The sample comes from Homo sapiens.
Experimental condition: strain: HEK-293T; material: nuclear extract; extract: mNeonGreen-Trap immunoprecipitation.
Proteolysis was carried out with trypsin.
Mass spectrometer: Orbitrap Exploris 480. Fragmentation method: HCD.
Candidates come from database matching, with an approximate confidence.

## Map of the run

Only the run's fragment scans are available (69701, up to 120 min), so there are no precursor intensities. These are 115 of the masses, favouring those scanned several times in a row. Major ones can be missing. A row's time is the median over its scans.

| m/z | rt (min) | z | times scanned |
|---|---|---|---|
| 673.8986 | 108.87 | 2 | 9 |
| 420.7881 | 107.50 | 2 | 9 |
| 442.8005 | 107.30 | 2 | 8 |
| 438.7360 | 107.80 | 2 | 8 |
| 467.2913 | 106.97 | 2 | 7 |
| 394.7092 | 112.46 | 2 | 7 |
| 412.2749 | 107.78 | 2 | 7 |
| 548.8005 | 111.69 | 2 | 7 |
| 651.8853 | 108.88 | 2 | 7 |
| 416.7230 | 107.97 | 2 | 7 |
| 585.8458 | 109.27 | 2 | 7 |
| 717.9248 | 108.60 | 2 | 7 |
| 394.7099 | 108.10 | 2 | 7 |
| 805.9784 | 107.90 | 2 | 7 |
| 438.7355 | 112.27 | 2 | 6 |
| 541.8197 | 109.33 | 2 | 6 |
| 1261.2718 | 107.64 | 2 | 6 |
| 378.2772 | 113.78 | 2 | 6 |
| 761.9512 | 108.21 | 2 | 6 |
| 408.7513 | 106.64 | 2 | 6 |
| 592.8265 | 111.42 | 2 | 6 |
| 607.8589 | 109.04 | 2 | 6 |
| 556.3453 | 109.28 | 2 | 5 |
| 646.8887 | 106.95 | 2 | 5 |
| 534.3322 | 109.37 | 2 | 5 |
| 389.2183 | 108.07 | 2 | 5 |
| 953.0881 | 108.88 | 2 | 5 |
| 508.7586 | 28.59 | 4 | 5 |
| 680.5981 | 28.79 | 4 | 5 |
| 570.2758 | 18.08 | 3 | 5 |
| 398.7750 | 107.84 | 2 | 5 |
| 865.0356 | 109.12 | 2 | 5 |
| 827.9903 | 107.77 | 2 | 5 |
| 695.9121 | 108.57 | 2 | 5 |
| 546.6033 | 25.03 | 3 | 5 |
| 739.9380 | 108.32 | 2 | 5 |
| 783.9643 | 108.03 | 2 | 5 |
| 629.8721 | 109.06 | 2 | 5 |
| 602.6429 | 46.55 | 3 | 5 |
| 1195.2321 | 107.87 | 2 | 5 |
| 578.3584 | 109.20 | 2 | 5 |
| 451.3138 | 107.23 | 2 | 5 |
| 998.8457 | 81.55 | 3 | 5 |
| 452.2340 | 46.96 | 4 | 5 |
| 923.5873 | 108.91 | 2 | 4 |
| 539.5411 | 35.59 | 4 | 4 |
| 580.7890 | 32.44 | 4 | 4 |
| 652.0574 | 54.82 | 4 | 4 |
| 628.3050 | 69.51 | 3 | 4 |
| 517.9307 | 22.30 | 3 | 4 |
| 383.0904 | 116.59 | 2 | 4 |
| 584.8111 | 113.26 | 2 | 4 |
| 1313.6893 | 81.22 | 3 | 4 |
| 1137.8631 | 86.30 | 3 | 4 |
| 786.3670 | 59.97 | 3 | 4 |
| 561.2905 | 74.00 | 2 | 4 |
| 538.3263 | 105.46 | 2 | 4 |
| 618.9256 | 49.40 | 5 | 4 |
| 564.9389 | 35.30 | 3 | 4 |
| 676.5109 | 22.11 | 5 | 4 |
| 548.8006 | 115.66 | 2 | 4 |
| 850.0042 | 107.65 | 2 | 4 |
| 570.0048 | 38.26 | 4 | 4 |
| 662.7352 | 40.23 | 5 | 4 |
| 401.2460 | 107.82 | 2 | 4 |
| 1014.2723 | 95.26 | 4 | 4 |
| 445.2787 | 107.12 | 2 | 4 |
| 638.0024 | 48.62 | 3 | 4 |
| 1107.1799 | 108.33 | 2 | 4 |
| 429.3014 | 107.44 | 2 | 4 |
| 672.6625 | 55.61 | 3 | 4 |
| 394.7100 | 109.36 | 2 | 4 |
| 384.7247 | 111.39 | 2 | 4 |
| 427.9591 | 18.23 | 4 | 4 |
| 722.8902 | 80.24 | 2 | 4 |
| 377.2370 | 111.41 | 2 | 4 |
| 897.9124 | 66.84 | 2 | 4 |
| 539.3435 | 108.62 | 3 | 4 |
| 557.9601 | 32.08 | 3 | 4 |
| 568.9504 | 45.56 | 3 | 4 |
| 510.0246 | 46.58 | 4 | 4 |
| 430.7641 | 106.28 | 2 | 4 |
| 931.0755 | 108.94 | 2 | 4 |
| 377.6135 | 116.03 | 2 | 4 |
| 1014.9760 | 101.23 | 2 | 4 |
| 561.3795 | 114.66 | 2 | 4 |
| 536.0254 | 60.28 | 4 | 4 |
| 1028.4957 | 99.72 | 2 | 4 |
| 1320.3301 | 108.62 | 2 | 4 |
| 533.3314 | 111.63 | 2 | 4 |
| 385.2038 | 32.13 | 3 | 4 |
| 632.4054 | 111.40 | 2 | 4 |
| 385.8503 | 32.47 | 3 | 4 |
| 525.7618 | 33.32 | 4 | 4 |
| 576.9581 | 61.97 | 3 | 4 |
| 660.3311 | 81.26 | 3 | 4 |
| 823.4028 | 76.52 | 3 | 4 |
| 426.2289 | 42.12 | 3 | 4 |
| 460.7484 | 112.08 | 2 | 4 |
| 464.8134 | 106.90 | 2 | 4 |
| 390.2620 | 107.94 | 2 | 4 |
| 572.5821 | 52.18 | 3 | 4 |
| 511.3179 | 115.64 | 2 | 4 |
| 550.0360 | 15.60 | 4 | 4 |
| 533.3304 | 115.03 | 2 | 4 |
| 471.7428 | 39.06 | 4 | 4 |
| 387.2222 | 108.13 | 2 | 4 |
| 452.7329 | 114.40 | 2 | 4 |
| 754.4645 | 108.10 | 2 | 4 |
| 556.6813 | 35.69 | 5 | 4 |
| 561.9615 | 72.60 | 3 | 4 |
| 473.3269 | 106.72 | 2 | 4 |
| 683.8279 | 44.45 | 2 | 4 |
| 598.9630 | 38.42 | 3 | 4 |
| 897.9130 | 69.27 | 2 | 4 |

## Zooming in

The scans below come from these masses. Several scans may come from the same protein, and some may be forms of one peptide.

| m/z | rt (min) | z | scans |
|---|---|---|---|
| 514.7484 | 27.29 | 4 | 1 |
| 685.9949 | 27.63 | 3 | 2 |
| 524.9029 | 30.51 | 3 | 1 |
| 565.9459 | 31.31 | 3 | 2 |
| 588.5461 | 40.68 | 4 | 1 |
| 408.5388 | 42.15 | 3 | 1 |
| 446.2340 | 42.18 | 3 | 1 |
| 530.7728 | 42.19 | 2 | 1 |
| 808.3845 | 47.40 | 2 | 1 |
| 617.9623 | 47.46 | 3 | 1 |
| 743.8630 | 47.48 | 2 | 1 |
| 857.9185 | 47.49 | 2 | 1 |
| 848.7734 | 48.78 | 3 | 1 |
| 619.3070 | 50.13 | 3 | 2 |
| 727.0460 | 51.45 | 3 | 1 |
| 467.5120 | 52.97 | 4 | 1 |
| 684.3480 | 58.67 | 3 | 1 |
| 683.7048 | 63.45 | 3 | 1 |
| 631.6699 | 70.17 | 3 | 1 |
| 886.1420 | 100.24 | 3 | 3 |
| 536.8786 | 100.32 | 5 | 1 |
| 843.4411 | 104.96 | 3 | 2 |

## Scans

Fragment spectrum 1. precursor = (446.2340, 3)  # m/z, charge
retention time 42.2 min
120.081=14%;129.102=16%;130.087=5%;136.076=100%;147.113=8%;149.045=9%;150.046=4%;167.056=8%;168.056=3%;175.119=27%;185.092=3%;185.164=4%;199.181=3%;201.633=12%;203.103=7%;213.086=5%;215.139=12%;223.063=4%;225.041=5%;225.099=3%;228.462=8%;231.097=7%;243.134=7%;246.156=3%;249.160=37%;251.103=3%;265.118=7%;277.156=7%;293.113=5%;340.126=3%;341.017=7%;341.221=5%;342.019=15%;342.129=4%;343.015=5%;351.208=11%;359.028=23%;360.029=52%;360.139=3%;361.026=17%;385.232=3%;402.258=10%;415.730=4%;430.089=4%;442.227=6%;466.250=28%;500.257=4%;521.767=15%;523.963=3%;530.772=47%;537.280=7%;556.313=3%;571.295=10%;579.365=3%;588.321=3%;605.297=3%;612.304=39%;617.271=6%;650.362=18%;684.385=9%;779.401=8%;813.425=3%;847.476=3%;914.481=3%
Peptide call: LYETELADARR [99%]
From: Lamin-B1 (LMNB1, P20700)
What each peak is: Y immonium (136.076), y1 (175.119), y3++ (201.633), ET-CO internal (203.103), ET-H2O internal (213.086), EL-CO internal (215.139), ET internal (231.097), EL internal (243.134), a2 (249.160), YE-CO internal (265.118), b2 (277.156), YE internal (293.113), ETE-H2O internal (342.129), y6++ (351.208), ETE internal (360.139), y3-NH3 (385.232), y3 (402.258), y7++ (415.730), y8++ (466.250), y4-NH3 (500.257), y9-H2O++ (521.767), y9++ (530.772), y5-NH3 (571.295), y5 (588.321), y10++ (612.304), y6-NH3 (684.385), y7-NH3 (813.425), y8-NH3 (914.481)

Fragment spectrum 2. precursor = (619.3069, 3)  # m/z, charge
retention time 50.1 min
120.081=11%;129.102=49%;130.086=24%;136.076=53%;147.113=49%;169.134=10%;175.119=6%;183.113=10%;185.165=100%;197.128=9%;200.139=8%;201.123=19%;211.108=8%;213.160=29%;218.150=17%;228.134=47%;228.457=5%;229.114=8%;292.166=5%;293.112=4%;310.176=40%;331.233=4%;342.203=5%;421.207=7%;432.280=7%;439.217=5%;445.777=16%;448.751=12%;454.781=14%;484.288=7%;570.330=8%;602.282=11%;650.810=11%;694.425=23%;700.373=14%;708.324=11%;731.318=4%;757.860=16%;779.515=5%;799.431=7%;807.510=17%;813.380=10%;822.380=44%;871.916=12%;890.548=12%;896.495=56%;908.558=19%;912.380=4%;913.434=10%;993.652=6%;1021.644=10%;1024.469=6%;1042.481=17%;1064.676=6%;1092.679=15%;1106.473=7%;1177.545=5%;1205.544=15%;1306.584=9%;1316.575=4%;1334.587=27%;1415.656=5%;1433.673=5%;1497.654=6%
Peptide call: LVEVDS(fo)GRQIEYEYK [85%]
From: Lamin-B1 (LMNB1, P20700)
What each peak is: y1-H2O (129.102), y1-NH3 (130.086), Y immonium (136.076), y1 (147.113), a2 (185.165), y3-H2O++ (211.108), b2 (213.160), y2-H2O (292.166), EY internal (293.112), y2 (310.176), b3 (342.203), y3-H2O (421.207), y3 (439.217), y4 (602.282), y10++ (650.810), y11++ (708.324), y5 (731.318), y12++ (757.860), y13-H2O++ (813.380), y13++ (822.380), y14++ (871.916), y11 (1415.656)

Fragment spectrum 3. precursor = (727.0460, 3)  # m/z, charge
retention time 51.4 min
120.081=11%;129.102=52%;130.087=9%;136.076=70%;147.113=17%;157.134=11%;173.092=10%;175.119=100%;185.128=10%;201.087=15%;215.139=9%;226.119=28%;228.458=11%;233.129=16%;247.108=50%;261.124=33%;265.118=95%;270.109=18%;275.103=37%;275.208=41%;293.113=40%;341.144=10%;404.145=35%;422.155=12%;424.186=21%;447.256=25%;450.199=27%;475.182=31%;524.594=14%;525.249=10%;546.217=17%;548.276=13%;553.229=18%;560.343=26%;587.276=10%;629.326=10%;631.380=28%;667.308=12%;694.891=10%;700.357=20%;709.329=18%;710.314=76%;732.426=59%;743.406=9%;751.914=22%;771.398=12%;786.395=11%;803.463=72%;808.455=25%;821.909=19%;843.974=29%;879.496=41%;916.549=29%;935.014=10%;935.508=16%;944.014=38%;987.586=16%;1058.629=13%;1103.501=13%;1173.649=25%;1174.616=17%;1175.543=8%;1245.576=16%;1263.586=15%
Peptide call: EYEAALNSKDAALATALGDKK [99%]
From: Lamin-B1 (LMNB1, P20700)
What each peak is: y1-H2O (129.102), y1-NH3 (130.087), Y immonium (136.076), y1 (147.113), AL-CO internal (157.134), AT internal (173.092), AL internal (185.128), EA internal (201.087), a2 (265.118), b2-H2O (275.103), y2 (275.208), b2 (293.113), b3-H2O (404.145), b3 (422.155), y4 (447.256), b4-H2O (475.182), b5-H2O (546.217), y5 (560.343), y6 (631.380), y14++ (694.891), y7 (732.426), y15-NH3++ (743.406), y15++ (751.914), y8 (803.463), y16++ (808.455), y17++ (843.974), y18++ (879.496), y9 (916.549), y19-H2O++ (935.014), y19-NH3++ (935.508), y19++ (944.014), y10 (987.586), y11 (1058.629), b10-H2O (1103.501), y12 (1173.649), b12-H2O (1245.576), b12 (1263.586)

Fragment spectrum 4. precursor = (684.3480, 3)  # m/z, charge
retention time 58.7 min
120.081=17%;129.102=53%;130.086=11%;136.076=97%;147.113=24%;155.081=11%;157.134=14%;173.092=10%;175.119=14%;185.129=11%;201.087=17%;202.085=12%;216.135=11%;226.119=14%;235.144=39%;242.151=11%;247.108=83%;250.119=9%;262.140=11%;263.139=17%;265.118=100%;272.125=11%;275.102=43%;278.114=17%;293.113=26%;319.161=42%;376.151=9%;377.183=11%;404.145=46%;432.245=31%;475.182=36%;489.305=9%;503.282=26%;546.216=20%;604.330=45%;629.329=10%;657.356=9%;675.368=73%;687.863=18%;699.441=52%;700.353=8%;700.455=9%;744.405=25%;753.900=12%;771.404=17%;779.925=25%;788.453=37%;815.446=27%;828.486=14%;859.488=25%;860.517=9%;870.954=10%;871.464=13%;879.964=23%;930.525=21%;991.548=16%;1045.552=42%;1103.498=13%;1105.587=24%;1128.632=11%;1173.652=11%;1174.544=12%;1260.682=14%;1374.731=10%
Against scan 3, this peptide measures about 128.09 Da lighter. Shared peaks include scan 3's b2 and y1. Shifted by that mass: that scan's y4 to 319.161 (y3 here), y5 to 432.245 (y4 here), y6 to 503.282 (y5 here), y7 to 604.330 (y6 here), y8 to 675.368 (y7 here).
Peptide call: EYEAALNSKDAALATALGDK [99%]
From: Lamin-B1 (LMNB1, P20700)
What each peak is: y1-H2O (129.102), y1-NH3 (130.086), Y immonium (136.076), y1 (147.113), AT-H2O internal (155.081), AL-CO internal (157.134), AT internal (173.092), AL internal (185.129), EA internal (201.087), SK internal (216.135), ALG internal (242.151), y2 (262.140), a2 (265.118), EAA internal (272.125), b2-H2O (275.102), b2 (293.113), y3 (319.161), b3-H2O (404.145), y4 (432.245), b4-H2O (475.182), y5 (503.282), b5-H2O (546.216), y6 (604.330), y7-H2O (657.356), y7 (675.368), y14++ (687.863), y15++ (744.405), y16++ (779.925), y8 (788.453), y17++ (815.446), y9 (859.488), y18-H2O++ (870.954), y18++ (879.964), y10 (930.525), y11 (1045.552), b10-H2O (1103.498), y12 (1173.652), b11-H2O (1174.544), y13 (1260.682), y14 (1374.731)
Probable second peptide in the scan: VYNYEPLTQLK (2+), giving b2 (263.139), b3 (377.183), y4 (489.305), y6 (699.441), y7 (828.486), y8 (991.548), y9 (1105.587)

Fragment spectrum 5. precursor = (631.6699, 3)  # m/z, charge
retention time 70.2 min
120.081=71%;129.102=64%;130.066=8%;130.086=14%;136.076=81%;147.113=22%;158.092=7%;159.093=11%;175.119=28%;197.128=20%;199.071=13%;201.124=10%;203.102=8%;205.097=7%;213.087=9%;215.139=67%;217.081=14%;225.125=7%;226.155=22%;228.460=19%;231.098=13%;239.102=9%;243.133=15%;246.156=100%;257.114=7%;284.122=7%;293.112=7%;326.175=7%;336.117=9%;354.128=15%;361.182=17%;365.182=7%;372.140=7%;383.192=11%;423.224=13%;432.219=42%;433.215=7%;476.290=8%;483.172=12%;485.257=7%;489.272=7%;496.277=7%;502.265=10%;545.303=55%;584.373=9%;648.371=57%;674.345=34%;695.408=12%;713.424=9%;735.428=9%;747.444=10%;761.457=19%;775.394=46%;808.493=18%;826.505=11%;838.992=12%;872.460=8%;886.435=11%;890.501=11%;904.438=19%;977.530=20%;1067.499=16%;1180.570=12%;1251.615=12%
Peptide call: ELTGLKALYETELADAR [99%]
From: Lamin-B1 (LMNB1, P20700)
What each peak is: Y immonium (136.076), y1-NH3 (158.092), y1 (175.119), ET-CO internal (203.102), ET-H2O internal (213.087), a2 (215.139), b2-H2O (225.125), ET internal (231.098), b2 (243.133), y2 (246.156), YE internal (293.112), b3-H2O (326.175), y3 (361.182), b4-H2O (383.192), y4 (432.219), KALY internal (476.290), b5-H2O (496.277), y5 (545.303), y6 (674.345), b7-H2O (695.408), b7 (713.424), y7 (775.394), b8-H2O (808.493), b8 (826.505), y8-H2O (886.435), y8 (904.438), y9 (1067.499), y10 (1180.570), y11 (1251.615)

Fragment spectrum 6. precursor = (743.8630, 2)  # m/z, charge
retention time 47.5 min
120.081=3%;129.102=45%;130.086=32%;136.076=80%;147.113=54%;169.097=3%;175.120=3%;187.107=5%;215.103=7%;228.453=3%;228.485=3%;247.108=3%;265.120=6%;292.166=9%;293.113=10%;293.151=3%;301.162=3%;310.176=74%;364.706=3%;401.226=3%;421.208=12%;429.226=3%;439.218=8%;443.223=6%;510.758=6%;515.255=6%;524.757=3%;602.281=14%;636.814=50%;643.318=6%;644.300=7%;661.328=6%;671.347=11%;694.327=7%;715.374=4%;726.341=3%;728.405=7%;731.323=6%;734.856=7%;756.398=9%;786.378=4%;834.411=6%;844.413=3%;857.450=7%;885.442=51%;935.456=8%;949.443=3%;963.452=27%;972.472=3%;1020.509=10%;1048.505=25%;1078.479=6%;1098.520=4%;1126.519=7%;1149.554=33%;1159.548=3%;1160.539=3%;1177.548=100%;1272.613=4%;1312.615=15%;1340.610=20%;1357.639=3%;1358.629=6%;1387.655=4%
Compared with scan 2, the neutral mass is about 369.19 Da lighter. Shared peaks include scan 2's y1, y2, y3, y4 and y5.
Peptide call: VDSGRQIEYEYK [99%]
From: Lamin-B1 (LMNB1, P20700)
What each peak is: y1-H2O (129.102), y1-NH3 (130.086), Y immonium (136.076), y1 (147.113), a2 (187.107), b2 (215.103), EY-CO internal (265.120), y2-H2O (292.166), EY internal (293.113), y2-NH3 (293.151), SGR internal (301.162), y2 (310.176), y3-H2O (421.208), y3 (439.218), b8++ (443.223), b5 (515.255), b9++ (524.757), y4 (602.281), y10++ (636.814), b6 (643.318), y11++ (694.327), a7 (728.405), y5 (731.323), precursor-H2O++ (734.856), b7 (756.398), y6 (844.413), a8 (857.450), b8 (885.442), y7 (972.472), a9 (1020.509), b9 (1048.505), a10 (1149.554), b10-H2O (1159.548), b10 (1177.548), y10 (1272.613), a11 (1312.615), b11 (1340.610), y11 (1387.655)

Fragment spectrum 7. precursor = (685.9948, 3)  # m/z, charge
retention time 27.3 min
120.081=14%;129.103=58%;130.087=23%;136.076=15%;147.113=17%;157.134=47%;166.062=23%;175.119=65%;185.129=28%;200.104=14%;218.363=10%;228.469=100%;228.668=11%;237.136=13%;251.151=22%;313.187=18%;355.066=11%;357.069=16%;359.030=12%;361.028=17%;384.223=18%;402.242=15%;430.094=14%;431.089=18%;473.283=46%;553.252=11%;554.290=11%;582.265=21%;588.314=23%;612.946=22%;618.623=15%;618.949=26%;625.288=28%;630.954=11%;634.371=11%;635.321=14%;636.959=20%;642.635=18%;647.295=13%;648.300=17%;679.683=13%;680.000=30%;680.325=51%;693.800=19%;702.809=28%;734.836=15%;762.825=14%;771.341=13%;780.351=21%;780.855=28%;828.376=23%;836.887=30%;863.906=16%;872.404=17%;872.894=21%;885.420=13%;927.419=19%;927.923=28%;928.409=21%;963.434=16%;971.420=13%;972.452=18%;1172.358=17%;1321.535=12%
Peptide call: LAQALHEMREQHDAQVR + an aluminium ion in place of three protons (+23.958 Da) (site open) [90%]
From: Lamin-B1 (LMNB1, P20700)
What each peak is: a2 (157.134), y1 (175.119), b2 (185.129), AQ internal (200.104), LH internal (251.151), b3 (313.187), b4 (384.223), y3 (402.242), y4 (473.283), y5 (588.314), b6 (634.371), y10++ (635.321), y16+++ (648.300), precursor-H2O+++ (680.000), precursor-NH3+++ (680.325), y11-H2O++ (702.809), b12++ (734.836), y12-H2O++ (771.341), y12++ (780.351), y12++ iso1 (780.855), y13-NH3++ (828.376), y13++ (836.887), y14++ (872.404), y15-H2O++ (927.419), y15-NH3++ (927.923), y16-NH3++ (963.434)

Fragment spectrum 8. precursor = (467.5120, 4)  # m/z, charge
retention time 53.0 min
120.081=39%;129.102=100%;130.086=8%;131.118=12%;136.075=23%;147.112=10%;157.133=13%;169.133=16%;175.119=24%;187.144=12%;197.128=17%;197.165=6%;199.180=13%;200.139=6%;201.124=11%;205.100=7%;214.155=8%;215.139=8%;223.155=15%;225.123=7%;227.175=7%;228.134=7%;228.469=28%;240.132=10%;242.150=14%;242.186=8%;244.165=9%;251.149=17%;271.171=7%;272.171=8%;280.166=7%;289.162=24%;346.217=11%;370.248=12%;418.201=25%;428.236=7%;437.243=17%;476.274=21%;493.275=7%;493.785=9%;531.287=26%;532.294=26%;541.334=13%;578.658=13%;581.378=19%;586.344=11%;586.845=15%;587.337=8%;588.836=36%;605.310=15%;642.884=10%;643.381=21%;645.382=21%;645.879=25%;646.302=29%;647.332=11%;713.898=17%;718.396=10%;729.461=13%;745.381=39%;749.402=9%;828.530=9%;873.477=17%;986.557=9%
Peptide call: KQLADET(-h2o)LLKVDLENR [35%]; alternatively KQLAD(-h2o)ETLLKVDLENR [30%]; alternatively KQLADE(-h2o)TLLKVDLENR [20%]
From: Lamin-B1 (LMNB1, P20700)
What each peak is for the leading candidate: b2-H2O++ (120.081), y1 (175.119), b2-NH3 (240.132), y2 (289.162), b3 (370.248), y3 (418.201), y7-H2O++ (428.236), y7++ (437.243), y8++ (493.785), y4 (531.287), y6 (745.381), y13++ (749.402), y7 (873.477), y8 (986.557)

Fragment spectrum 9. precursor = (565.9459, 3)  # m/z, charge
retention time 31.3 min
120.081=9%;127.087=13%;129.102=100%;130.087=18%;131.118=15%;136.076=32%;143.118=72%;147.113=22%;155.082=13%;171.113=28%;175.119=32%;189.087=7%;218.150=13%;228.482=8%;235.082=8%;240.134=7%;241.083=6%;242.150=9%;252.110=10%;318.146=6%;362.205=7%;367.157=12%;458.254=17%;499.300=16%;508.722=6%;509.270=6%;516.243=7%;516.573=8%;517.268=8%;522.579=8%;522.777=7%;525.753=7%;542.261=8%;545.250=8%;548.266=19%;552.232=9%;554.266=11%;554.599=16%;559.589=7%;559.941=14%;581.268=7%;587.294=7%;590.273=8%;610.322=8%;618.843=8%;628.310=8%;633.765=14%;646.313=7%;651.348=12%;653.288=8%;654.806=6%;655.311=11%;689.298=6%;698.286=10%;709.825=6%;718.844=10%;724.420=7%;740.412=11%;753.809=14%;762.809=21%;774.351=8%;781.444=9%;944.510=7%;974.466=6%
Peptide call: LQEKEELRELNDR with an aluminium ion in place of three protons (+23.958 Da); the site is not settled [90%]
From: Lamin-B1 (LMNB1, P20700) (or a close relative)
What each peak is: y1 (175.119), b2 (242.150), a3 (367.157), y7++ (458.254), y4 (517.268), y8++ (522.777), b8++ (525.753), precursor-H2O+++ (559.941), b9-H2O++ (581.268), y9++ (587.294), b9++ (590.273), y5-H2O (628.310), y5 (646.313), y10++ (651.348), y11-H2O++ (718.844)

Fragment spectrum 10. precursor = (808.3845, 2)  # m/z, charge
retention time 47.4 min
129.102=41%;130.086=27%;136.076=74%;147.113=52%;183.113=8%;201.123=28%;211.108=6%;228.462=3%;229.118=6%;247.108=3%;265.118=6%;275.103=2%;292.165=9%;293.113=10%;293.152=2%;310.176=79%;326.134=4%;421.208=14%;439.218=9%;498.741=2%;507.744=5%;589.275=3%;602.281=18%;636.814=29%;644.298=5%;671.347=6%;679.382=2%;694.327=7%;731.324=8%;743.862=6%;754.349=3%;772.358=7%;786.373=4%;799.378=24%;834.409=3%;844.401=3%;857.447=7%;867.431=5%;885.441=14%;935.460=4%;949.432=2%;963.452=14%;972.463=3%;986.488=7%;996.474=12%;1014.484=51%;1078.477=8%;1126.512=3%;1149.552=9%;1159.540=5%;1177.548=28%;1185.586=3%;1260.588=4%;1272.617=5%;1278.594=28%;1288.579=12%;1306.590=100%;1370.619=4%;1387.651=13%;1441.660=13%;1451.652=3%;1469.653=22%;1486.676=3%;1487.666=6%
Against scan 6, the neutral mass is about 129.04 Da heavier. The peaks in common include that scan's y4, y5, y6, y7, y10, y10++, y11 and y11++. Moved by the same mass, divided by the ion's charge: scan 6's b5 to 644.298 (b6 here), b6 to 772.358 (b7 here), b7 to 885.441 (b8 here), b8 to 1014.484 (b9 here), b8++ to 507.744 (b9++ here).
Peptide call: EVDSGRQIEYEYK [99%]
From: Lamin-B1 (LMNB1, P20700)
What each peak is: y1-H2O (129.102), y1-NH3 (130.086), Y immonium (136.076), y1 (147.113), a2 (201.123), b2-H2O (211.108), b2 (229.118), EY-CO internal (265.118), EY-H2O internal (275.103), y2-H2O (292.165), EY internal (293.113), y2-NH3 (293.152), y2 (310.176), b3-H2O (326.134), y3-H2O (421.208), y3 (439.218), b9-H2O++ (498.741), b9++ (507.744), b10++ (589.275), y4 (602.281), y10++ (636.814), b6 (644.298), y11++ (694.327), y5 (731.324), y12++ (743.862), b7-H2O (754.349), b7 (772.358), precursor-H2O++ (799.378), y6 (844.401), a8 (857.447), b8-H2O (867.431), b8 (885.441), y7 (972.463), a9 (986.488), b9-H2O (996.474), b9 (1014.484), a10 (1149.552), b10-H2O (1159.540), b10 (1177.548), y9 (1185.586), y10 (1272.617), a11 (1278.594), b11-H2O (1288.579), b11 (1306.590), y11-NH3 (1370.619), y11 (1387.651), a12 (1441.660), b12-H2O (1451.652), b12 (1469.653)

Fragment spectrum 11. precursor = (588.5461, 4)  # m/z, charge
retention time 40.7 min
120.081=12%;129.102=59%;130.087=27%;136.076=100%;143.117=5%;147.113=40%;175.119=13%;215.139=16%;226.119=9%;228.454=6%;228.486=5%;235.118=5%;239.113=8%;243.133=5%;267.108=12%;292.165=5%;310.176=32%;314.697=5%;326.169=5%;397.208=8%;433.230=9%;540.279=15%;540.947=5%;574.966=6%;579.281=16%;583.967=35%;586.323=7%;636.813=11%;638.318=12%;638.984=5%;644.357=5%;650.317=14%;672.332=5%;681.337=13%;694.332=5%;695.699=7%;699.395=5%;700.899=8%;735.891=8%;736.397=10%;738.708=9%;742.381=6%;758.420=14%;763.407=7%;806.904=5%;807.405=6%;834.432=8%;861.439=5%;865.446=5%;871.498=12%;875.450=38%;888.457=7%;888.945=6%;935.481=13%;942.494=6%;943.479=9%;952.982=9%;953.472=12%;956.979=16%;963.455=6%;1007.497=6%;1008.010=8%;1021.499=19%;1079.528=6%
Relative to scan 10, this peptide measures about 735.40 Da heavier. Recurring here: that scan's y1, y2, y10++ and y11++. Shifted by that mass, divided by the ion's charge: that scan's b9++ to 875.450 (b15++ here), b10++ to 956.979 (b16++ here).
Peptide call: HETRLVEVDSGRQIEYEYK [99%]
From: Lamin-B1 (LMNB1, P20700)
What each peak is: y1-H2O (129.102), y1-NH3 (130.087), Y immonium (136.076), y1 (147.113), IE-CO internal (215.139), a2 (239.113), IE internal (243.133), b2 (267.108), y2-H2O (292.165), y2 (310.176), b7++ (433.230), b9++ (540.279), b14+++ (540.947), b15+++ (583.967), y10++ (636.813), b16+++ (638.318), b17+++ (681.337), y11++ (694.332), y17+++ (695.699), y18+++ (738.708), b7 (865.446), b15++ (875.450), b16++ (956.979), b17++ (1021.499)

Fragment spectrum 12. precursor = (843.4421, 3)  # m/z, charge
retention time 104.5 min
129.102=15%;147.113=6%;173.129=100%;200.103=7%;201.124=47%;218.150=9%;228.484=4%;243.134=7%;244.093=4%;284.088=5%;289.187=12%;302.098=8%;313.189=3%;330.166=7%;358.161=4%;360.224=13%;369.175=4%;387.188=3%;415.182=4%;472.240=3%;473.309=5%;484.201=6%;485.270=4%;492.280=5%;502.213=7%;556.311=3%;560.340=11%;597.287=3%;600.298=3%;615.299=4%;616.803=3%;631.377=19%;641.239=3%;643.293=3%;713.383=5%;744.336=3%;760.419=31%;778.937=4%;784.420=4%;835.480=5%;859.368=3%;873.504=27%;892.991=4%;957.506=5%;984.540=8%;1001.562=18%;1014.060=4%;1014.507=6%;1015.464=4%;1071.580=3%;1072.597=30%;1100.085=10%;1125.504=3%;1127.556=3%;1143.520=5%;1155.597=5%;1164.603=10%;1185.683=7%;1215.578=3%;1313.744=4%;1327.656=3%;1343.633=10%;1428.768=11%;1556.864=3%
Peptide call: SLEGDLEDLKDQIAQLEASLAAAK [99%]
From: Lamin-B1 (LMNB1, P20700)
What each peak is: y1-H2O (129.102), y1 (147.113), a2 (173.129), AQ internal (200.103), b2 (201.124), y2 (218.150), LE internal (243.134), DQ internal (244.093), EGD-H2O internal (284.088), y3 (289.187), EGD internal (302.098), QIA internal (313.189), b3 (330.166), DLE internal (358.161), y4 (360.224), b4-H2O (369.175), b4 (387.188), LEGD internal (415.182), DLKD internal (472.240), y5 (473.309), b5-H2O (484.201), LKDQ internal (485.270), y10-H2O++ (492.280), b5 (502.213), y6 (560.340), b6-H2O (597.287), b6 (615.299), y7 (631.377), b7 (744.336), y8 (760.419), y15++ (778.937), y16++ (835.480), b8 (859.368), y9 (873.504), y17++ (892.991), y18++ (957.506), y10-NH3 (984.540), y10 (1001.562), y19++ (1014.060), y11 (1072.597), y21++ (1100.085), y22-H2O++ (1155.597), y22++ (1164.603), y12 (1185.683), b11 (1215.578), y13 (1313.744), b12 (1343.633), y14 (1428.768), y15 (1556.864)

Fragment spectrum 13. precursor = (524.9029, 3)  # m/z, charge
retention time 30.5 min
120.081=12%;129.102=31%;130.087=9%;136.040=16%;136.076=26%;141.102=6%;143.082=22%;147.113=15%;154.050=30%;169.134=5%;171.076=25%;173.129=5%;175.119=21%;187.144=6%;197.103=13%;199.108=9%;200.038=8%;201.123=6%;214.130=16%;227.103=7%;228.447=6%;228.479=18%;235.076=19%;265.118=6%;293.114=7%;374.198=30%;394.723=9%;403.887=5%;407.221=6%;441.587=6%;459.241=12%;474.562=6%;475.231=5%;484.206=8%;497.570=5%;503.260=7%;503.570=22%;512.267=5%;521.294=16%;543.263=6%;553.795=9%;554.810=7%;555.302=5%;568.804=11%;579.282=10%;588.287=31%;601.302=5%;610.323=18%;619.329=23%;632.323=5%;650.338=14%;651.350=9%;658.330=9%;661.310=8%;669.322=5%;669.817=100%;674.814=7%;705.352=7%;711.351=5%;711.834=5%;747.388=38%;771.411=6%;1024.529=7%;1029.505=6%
Peptide call: SM(ox)YEEEINETRR [90%]
From: Lamin-B1 (LMNB1, P20700)
What each peak is: Y immonium (136.076), b2-CH4SO (171.076), y1 (175.119), b2 (235.076), y6++ (394.723), y7++ (459.241), precursor-CH4SO+++ (503.570), y9-H2O++ (579.282), y9++ (588.287), y5-NH3 (658.330), y10-NH3++ (661.310), y10++ (669.817), y6-NH3 (771.411), y8-NH3 (1029.505)

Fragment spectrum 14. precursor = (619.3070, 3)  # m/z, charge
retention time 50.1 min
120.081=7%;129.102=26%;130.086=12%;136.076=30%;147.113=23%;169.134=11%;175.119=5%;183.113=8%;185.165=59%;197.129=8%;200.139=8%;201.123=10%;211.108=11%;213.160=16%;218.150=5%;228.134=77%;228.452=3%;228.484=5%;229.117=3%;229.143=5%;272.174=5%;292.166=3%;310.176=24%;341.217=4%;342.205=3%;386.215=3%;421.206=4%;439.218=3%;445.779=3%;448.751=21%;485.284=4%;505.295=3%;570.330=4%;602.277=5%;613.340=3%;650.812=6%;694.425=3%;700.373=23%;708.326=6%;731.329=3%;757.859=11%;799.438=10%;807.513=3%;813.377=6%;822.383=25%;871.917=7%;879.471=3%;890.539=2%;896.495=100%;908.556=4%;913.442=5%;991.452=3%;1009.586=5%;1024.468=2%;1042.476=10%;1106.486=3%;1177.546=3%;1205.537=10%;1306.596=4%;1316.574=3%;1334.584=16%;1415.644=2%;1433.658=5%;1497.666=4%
Same precursor as scan 2 and at about the same time. The peaks in common include that scan's y4, y5, y10++, y11, y11++, y12++, y13++ and y14++.
Peptide call: LVEVDS(fo)GRQIEYEYK [85%]
From: Lamin-B1 (LMNB1, P20700)
What each peak is: y1-H2O (129.102), y1-NH3 (130.086), Y immonium (136.076), y1 (147.113), a2 (185.165), y3-H2O++ (211.108), b2 (213.160), y2-H2O (292.166), y2 (310.176), b3 (342.205), y3-H2O (421.206), y3 (439.218), y4 (602.277), y10++ (650.812), y11++ (708.326), y5 (731.329), y12++ (757.859), y13-H2O++ (813.377), y13++ (822.383), y14++ (871.917), y11 (1415.644)

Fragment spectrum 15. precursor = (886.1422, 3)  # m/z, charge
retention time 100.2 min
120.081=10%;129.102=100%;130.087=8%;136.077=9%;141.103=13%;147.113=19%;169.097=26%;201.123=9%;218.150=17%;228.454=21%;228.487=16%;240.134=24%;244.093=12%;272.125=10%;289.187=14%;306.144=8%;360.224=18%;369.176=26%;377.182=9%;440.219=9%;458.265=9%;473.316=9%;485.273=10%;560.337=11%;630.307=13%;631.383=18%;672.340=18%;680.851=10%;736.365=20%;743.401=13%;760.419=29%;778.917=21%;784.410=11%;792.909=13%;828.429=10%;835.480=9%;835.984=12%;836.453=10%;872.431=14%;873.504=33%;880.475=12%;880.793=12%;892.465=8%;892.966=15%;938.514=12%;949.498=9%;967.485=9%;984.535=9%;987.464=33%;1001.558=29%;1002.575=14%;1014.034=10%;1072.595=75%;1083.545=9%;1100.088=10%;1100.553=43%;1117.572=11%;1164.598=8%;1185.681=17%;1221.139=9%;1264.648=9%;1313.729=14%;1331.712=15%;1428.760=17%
Compared with scan 12, the neutral mass is about 128.10 Da heavier. Shared peaks include that scan's y10, y11, y12, y13, y14, y16++, y21++ and y22++. Shifted by that mass: scan 12's b3 to 458.265 (b4 here), b5 to 630.307 (b6 here), b6 to 743.401 (b7 here), b7 to 872.431 (b8 here), b8 to 987.464 (b9 here).
Peptide call: KSLEGDLEDLKDQIAQLEASLAAAK [99%]
From: Lamin-B1 (LMNB1, P20700)
What each peak is: y1-H2O (129.102), y1-NH3 (130.087), y1 (147.113), y2-NH3 (201.123), y2 (218.150), DQ internal (244.093), y3 (289.187), y4 (360.224), b4 (458.265), y5 (473.316), LKDQ internal (485.273), y6 (560.337), b6 (630.307), y7 (631.383), b12++ (672.340), b13++ (736.365), b7 (743.401), y8 (760.419), b14-NH3++ (784.410), b14++ (792.909), b15++ (828.429), y16++ (835.480), y16++ iso1 (835.984), b8 (872.431), y9 (873.504), precursor-NH3+++ (880.475), b16++ (892.465), b16++ iso1 (892.966), y10-NH3 (984.535), b9 (987.464), y10 (1001.558), y11 (1072.595), b20-H2O++ (1083.545), y21++ (1100.088), b10 (1100.553), y22++ (1164.598), y12 (1185.681), y23++ (1221.139), y24++ (1264.648), y13 (1313.729), y14 (1428.760)

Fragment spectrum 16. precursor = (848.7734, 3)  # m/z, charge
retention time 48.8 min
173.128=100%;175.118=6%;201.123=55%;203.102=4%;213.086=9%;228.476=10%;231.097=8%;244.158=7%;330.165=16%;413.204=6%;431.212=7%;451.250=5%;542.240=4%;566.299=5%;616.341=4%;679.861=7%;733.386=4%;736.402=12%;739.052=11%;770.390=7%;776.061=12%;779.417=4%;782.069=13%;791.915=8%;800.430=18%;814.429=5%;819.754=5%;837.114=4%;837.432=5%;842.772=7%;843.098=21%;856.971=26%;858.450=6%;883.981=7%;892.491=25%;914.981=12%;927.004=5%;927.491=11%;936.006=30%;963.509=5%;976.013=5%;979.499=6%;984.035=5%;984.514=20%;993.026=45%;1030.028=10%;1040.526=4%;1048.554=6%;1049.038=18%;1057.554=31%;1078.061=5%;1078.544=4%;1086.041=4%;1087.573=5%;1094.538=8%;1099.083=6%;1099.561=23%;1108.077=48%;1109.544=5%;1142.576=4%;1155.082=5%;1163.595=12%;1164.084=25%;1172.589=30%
Peptide call: SLETENSALQLQVTEREEVRGR [99%]
From: Lamin-B1 (LMNB1, P20700)
What each peak is: a2 (173.128), y1 (175.118), b2 (201.123), ET-CO internal (203.102), ET-H2O internal (213.086), ET internal (231.097), y4++ (244.158), b3 (330.165), b4-H2O (413.204), b4 (431.212), y7++ (451.250), b5-H2O (542.240), y9++ (566.299), y11++ (679.861), y12++ (736.402), y19+++ (739.052), y20+++ (782.069), y13-NH3++ (791.915), y13++ (800.430), y21+++ (819.754), precursor-H2O+++ (842.772), precursor-NH3+++ (843.098), y14++ (856.971), y15-NH3++ (883.981), y15++ (892.491), y16-H2O++ (927.004), y16-NH3++ (927.491), y16++ (936.006), y17-NH3++ (984.514), y17++ (993.026), y18-NH3++ (1049.038), y18++ (1057.554), y19-NH3++ (1099.561), y19++ (1108.077), y20-H2O++ (1163.595), y20-NH3++ (1164.084), y20++ (1172.589)

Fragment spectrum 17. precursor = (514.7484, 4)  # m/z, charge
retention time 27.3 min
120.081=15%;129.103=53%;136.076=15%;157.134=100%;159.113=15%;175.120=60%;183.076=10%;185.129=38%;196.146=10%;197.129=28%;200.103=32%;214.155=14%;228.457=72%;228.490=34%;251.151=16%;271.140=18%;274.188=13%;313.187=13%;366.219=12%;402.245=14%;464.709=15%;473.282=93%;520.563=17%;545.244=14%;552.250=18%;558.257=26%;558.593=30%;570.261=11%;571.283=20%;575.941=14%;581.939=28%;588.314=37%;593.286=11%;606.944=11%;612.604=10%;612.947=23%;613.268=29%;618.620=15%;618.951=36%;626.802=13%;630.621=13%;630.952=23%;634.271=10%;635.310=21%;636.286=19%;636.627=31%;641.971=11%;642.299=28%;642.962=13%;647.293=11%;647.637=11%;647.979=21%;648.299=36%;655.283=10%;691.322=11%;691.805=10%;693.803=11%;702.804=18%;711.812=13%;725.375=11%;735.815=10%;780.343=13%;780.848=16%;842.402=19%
The same neutral mass as scan 7, in a different charge state and at about the same time. The peaks in common include that scan's b3, y1, y3, y4, y5, y10++, y12++ and y16+++.
Peptide call: LAQALHEMREQHDAQVR, carrying an aluminium ion in place of three protons (+23.958 Da) at an undetermined site [90%]
From: Lamin-B1 (LMNB1, P20700)
What each peak is: a2 (157.134), y1 (175.120), b2 (185.129), AQ internal (200.103), LH internal (251.151), AQA internal (271.140), y2 (274.188), b3 (313.187), b4-H2O (366.219), y3 (402.245), y4 (473.282), y12+++ (520.563), b14+++ (552.250), y13+++ (558.257), y13+++ iso1 (558.593), y5-NH3 (571.283), y14+++ (581.939), y5 (588.314), y10-NH3++ (626.802), y10++ (635.310), y16+++ (648.299), y11-H2O++ (702.804), y11++ (711.812), y6 (725.375), y12++ (780.343), y12++ iso1 (780.848)

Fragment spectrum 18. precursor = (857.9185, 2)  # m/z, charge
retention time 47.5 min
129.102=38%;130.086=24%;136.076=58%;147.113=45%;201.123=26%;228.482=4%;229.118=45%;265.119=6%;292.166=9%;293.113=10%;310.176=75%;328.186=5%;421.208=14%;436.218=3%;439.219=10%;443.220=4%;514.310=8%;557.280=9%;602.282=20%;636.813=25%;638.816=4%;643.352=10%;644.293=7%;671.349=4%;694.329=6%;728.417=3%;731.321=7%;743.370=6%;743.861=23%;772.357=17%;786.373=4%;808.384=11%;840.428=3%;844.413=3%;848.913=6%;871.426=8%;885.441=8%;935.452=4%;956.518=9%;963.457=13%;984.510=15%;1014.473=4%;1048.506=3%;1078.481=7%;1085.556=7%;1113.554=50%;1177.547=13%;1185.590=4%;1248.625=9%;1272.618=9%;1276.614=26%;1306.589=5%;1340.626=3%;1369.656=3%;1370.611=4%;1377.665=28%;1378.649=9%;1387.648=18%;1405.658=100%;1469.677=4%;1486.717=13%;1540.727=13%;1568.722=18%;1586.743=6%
Compared with scan 10, this peptide measures about 99.07 Da heavier. The peaks in common include that scan's y5, y6, y9, y10, y10++, y11, y11++ and y12++. Moved by the same mass: that scan's b2 to 328.186 (b3 here), b6 to 743.370 (b7 here), b7 to 871.426 (b8 here), b8 to 984.510 (b9 here), b9 to 1113.554 (b10 here).
Peptide call: VEVDSGRQIEYEYK [99%]
From: Lamin-B1 (LMNB1, P20700)
What each peak is: y1-H2O (129.102), y1-NH3 (130.086), Y immonium (136.076), y1 (147.113), a2 (201.123), b2 (229.118), EY-CO internal (265.119), y2-H2O (292.166), EY internal (293.113), y2 (310.176), b3 (328.186), y3-H2O (421.208), b8++ (436.218), y3 (439.219), b10++ (557.280), y4 (602.282), y10++ (636.813), b11++ (638.816), y11++ (694.329), y5 (731.321), b7 (743.370), y12++ (743.861), y13++ (808.384), y6 (844.413), precursor-H2O++ (848.913), b8 (871.426), a9 (956.518), b9 (984.510), a10 (1085.556), b10 (1113.554), y9 (1185.590), a11 (1248.625), y10 (1272.618), b11 (1276.614), y11-NH3 (1370.611), a12 (1377.665), y11 (1387.648), b12 (1405.658), y12-NH3 (1469.677), y12 (1486.717), a13 (1540.727), b13 (1568.722)

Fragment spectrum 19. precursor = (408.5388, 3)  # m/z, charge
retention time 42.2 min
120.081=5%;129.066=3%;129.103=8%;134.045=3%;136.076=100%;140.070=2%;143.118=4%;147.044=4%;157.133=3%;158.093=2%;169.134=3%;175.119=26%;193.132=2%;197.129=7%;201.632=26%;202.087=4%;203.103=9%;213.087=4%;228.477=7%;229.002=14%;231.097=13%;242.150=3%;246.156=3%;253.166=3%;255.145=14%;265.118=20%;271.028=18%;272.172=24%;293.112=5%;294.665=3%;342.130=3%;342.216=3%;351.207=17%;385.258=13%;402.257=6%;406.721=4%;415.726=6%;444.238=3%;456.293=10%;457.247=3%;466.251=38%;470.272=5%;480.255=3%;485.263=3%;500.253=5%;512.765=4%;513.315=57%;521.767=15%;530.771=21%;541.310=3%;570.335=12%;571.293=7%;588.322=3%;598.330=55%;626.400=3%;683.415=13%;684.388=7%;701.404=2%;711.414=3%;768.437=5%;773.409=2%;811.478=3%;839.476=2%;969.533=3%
Against scan 1, the neutral mass is about 113.09 Da lighter. The peaks in common include scan 1's y1, y3, y3++, y5, y6++, y7++, y8++ and y9++.
Peptide call: YETELADARR [99%]
From: Lamin-B1 (LMNB1, P20700)
What each peak is: Y immonium (136.076), y1-NH3 (158.093), y1 (175.119), y3++ (201.632), ET-CO internal (203.103), ET-H2O internal (213.087), ET internal (231.097), a2 (265.118), b2 (293.112), y5++ (294.665), y6++ (351.207), y3 (402.257), y7-H2O++ (406.721), y7++ (415.726), y8-H2O++ (457.247), y8++ (466.251), y4-NH3 (500.253), y9-H2O++ (521.767), y9++ (530.771), y5-NH3 (571.293), y5 (588.322), y6 (701.404)

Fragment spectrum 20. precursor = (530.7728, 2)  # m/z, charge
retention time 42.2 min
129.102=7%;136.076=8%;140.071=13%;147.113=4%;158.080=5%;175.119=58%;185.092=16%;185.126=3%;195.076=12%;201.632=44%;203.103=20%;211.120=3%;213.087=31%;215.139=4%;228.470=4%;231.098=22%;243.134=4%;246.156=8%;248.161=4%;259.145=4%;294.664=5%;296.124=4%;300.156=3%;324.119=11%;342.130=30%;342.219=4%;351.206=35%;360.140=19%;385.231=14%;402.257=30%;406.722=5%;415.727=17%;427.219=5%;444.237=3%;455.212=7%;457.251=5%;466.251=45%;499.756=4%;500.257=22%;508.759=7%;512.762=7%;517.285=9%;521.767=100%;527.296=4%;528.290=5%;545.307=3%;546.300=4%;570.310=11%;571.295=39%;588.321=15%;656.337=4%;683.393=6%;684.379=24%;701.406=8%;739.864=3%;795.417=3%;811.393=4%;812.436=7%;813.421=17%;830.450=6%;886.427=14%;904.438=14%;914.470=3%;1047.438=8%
Against scan 19, the neutral mass is about 163.06 Da lighter. Shared peaks include that scan's y1, y3, y5, y5++, y6, y6++, y7++ and y8++.
Peptide call: ETELADARR [98%]
From: Lamin-B1 (LMNB1, P20700)
What each peak is: y1 (175.119), a2 (203.103), b2-H2O (213.087), EL-CO internal (215.139), b2 (231.098), EL internal (243.134), y4++ (259.145), y5++ (294.664), LAD internal (300.156), b3-H2O (342.130), y6++ (351.206), b3 (360.140), y3-NH3 (385.231), y3 (402.257), y7-H2O++ (406.722), y7++ (415.727), b4-H2O (455.212), y8-H2O++ (457.251), y8++ (466.251), y4-NH3 (500.257), y4 (517.285), precursor-H2O++ (521.767), y5-H2O (570.310), y5-NH3 (571.295), y5 (588.321), y6-H2O (683.393), y6-NH3 (684.379), y6 (701.406), y7-H2O (812.436), y7-NH3 (813.421), y7 (830.450), b8 (886.427), y8-NH3 (914.470)

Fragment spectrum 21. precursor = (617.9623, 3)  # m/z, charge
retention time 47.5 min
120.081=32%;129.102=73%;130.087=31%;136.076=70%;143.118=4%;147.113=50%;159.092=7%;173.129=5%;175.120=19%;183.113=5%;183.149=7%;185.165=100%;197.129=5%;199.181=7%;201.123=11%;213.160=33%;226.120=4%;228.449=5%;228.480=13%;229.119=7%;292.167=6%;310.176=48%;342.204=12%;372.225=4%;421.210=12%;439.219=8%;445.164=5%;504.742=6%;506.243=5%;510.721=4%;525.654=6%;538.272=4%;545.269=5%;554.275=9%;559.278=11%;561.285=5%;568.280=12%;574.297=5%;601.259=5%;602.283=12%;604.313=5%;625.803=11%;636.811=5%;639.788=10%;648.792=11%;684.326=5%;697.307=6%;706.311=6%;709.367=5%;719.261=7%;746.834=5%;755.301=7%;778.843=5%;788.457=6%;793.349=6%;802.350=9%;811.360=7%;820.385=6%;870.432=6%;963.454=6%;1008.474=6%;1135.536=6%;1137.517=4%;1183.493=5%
Compared with scan 2, this peptide measures about 4.03 Da lighter. The peaks in common include scan 2's b2, b3, y1, y2, y3 and y4. Shifted by that mass, divided by the ion's charge: scan 2's y11++ to 706.311.
Peptide call: LVEVDSGRQIEYEYK and an aluminium ion in place of three protons (+23.958 Da), position not fixed by the fragments [90%]
From: Lamin-B1 (LMNB1, P20700)
What each peak is: y1-H2O (129.102), y1-NH3 (130.087), Y immonium (136.076), y1 (147.113), a2 (185.165), VE-CO internal (201.123), b2 (213.160), VE internal (229.119), y2-H2O (292.167), y2 (310.176), b3 (342.204), y3-H2O (421.210), y3 (439.219), b9++ (504.742), b10++ (561.285), y4 (602.283), b11++ (625.803), y10++ (636.811), y11-H2O++ (697.307), y11++ (706.311), y12-H2O++ (746.834), y13-H2O++ (811.360), b9 (1008.474)

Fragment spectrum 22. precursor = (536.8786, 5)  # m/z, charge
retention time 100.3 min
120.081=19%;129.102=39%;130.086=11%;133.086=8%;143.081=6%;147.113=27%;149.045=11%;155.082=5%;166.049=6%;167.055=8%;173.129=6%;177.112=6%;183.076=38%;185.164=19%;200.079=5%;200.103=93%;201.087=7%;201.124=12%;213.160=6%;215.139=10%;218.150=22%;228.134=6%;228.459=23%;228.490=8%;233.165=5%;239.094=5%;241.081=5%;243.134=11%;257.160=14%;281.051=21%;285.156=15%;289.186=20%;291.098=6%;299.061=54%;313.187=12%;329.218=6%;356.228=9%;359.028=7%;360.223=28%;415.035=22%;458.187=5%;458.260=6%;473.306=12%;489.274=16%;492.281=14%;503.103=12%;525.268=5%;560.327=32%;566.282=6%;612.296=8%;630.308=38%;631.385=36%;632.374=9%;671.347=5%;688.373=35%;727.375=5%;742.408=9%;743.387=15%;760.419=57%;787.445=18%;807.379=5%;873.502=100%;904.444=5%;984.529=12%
Compared with scan 15, this peptide measures about 23.95 Da heavier. The peaks in common include that scan's b7, y1, y2, y3, y4, y5, y8 and y9.
Peptide call: KSLEGDLEDLKDQIAQLEASLAAAK with an aluminium ion in place of three protons (+23.958 Da) (unlocalised) [90%]
From: Lamin-B1 (LMNB1, P20700)
What each peak is: y1-H2O (129.102), y1-NH3 (130.086), y1 (147.113), y2-NH3 (201.124), y2 (218.150), y3 (289.186), QIA internal (313.187), b3 (329.218), y4 (360.223), b4 (458.260), y5 (473.306), y10-H2O++ (492.281), b6-H2O (612.296), b6 (630.308), y8-H2O (742.408), b7 (743.387), y8 (760.419), y9 (873.502), y10-NH3 (984.529)

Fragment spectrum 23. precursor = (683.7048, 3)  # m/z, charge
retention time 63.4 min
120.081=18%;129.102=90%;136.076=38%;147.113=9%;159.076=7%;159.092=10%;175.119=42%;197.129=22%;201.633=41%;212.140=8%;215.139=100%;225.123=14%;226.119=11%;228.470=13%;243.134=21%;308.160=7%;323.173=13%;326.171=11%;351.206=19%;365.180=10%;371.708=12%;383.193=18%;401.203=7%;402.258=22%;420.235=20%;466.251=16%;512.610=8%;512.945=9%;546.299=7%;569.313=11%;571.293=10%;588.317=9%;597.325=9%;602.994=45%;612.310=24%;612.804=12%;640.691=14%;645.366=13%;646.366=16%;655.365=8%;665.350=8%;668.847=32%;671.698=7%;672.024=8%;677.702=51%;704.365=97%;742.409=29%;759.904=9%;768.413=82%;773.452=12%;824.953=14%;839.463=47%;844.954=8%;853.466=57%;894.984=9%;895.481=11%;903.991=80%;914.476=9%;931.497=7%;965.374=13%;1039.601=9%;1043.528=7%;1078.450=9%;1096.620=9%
Relative to scan 5, this peptide measures about 156.10 Da heavier. The peaks in common include scan 5's b2 and y1. Shifted by that mass: scan 5's y2 to 402.258 (y3 here), y4 to 588.317 (y5 here), y7 to 931.497 (y8 here).
Peptide call: ELTGLKALYETELADARR [99%]
From: Lamin-B1 (LMNB1, P20700)
What each peak is: Y immonium (136.076), TG internal (159.076), y1 (175.119), y3++ (201.633), a2 (215.139), b2-H2O (225.123), b2 (243.134), b3-H2O (326.171), y6++ (351.206), b4-H2O (383.193), b4 (401.203), y3 (402.258), y8++ (466.251), y15+++ (569.313), y5-NH3 (571.293), y5 (588.317), y16+++ (602.994), y10++ (612.310), y17+++ (640.691), y11++ (668.847), precursor-H2O+++ (677.702), y12++ (704.365), y13-NH3++ (759.904), y13++ (768.413), y14++ (824.953), y15-NH3++ (844.954), y15++ (853.466), y16-H2O++ (894.984), y16-NH3++ (895.481), y16++ (903.991), y8-NH3 (914.476), y8 (931.497)

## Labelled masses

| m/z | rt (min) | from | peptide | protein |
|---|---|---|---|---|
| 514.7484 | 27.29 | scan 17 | LAQALHEMREQHDAQVR with an aluminium ion in place of three protons (+23.958 Da) (unlocalised) | LMNB1 |
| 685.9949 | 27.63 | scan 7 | LAQALHEMREQHDAQVR, carrying an aluminium ion in place of three protons (+23.958 Da) at an undetermined site | LMNB1 |
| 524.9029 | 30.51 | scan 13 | SM(ox)YEEEINETRR | LMNB1 |
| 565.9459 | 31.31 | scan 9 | LQEKEELRELNDR with an aluminium ion in place of three protons (+23.958 Da); the site is not settled | LMNB1 (or a close relative) |
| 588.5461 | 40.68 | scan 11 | HETRLVEVDSGRQIEYEYK | LMNB1 |
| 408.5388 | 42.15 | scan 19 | YETELADARR | LMNB1 |
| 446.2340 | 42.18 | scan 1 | LYETELADARR | LMNB1 |
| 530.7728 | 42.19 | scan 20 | ETELADARR | LMNB1 |
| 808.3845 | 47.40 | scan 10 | EVDSGRQIEYEYK | LMNB1 |
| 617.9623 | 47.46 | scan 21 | LVEVDSGRQIEYEYK, carrying an aluminium ion in place of three protons (+23.958 Da) at an undetermined site | LMNB1 |
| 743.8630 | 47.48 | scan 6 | VDSGRQIEYEYK | LMNB1 |
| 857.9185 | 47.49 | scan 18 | VEVDSGRQIEYEYK | LMNB1 |
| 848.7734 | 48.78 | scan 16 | SLETENSALQLQVTEREEVRGR | LMNB1 |
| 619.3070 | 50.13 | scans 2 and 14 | LVEVDS(fo)GRQIEYEYK | LMNB1 |
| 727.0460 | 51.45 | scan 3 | EYEAALNSKDAALATALGDKK | LMNB1 |
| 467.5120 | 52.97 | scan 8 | KQLADET(-h2o)LLKVDLENR (site uncertain) | LMNB1 |
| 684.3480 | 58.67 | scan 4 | EYEAALNSKDAALATALGDK | LMNB1 |
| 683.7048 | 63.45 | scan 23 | ELTGLKALYETELADARR | LMNB1 |
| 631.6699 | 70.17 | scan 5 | ELTGLKALYETELADAR | LMNB1 |
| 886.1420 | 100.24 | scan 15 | KSLEGDLEDLKDQIAQLEASLAAAK | LMNB1 |
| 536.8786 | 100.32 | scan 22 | KSLEGDLEDLKDQIAQLEASLAAAK with an aluminium ion in place of three protons (+23.958 Da); the site is not settled | LMNB1 |
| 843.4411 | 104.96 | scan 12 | SLEGDLEDLKDQIAQLEASLAAAK | LMNB1 |

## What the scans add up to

- Scans 1, 2, 3, 4, 5, 6, 7, 8, 9, 10, 11, 12, 13, 14, 15, 16, 17, 18, 19, 20, 21, 22 and 23: 19 peptides of Lamin-B1 (LMNB1, P20700). These scans cover residues 30-42, 52-91, 137-197, 210-221 and 223-258 of its 586 residues. 1 of the peptides could also come from a close relative.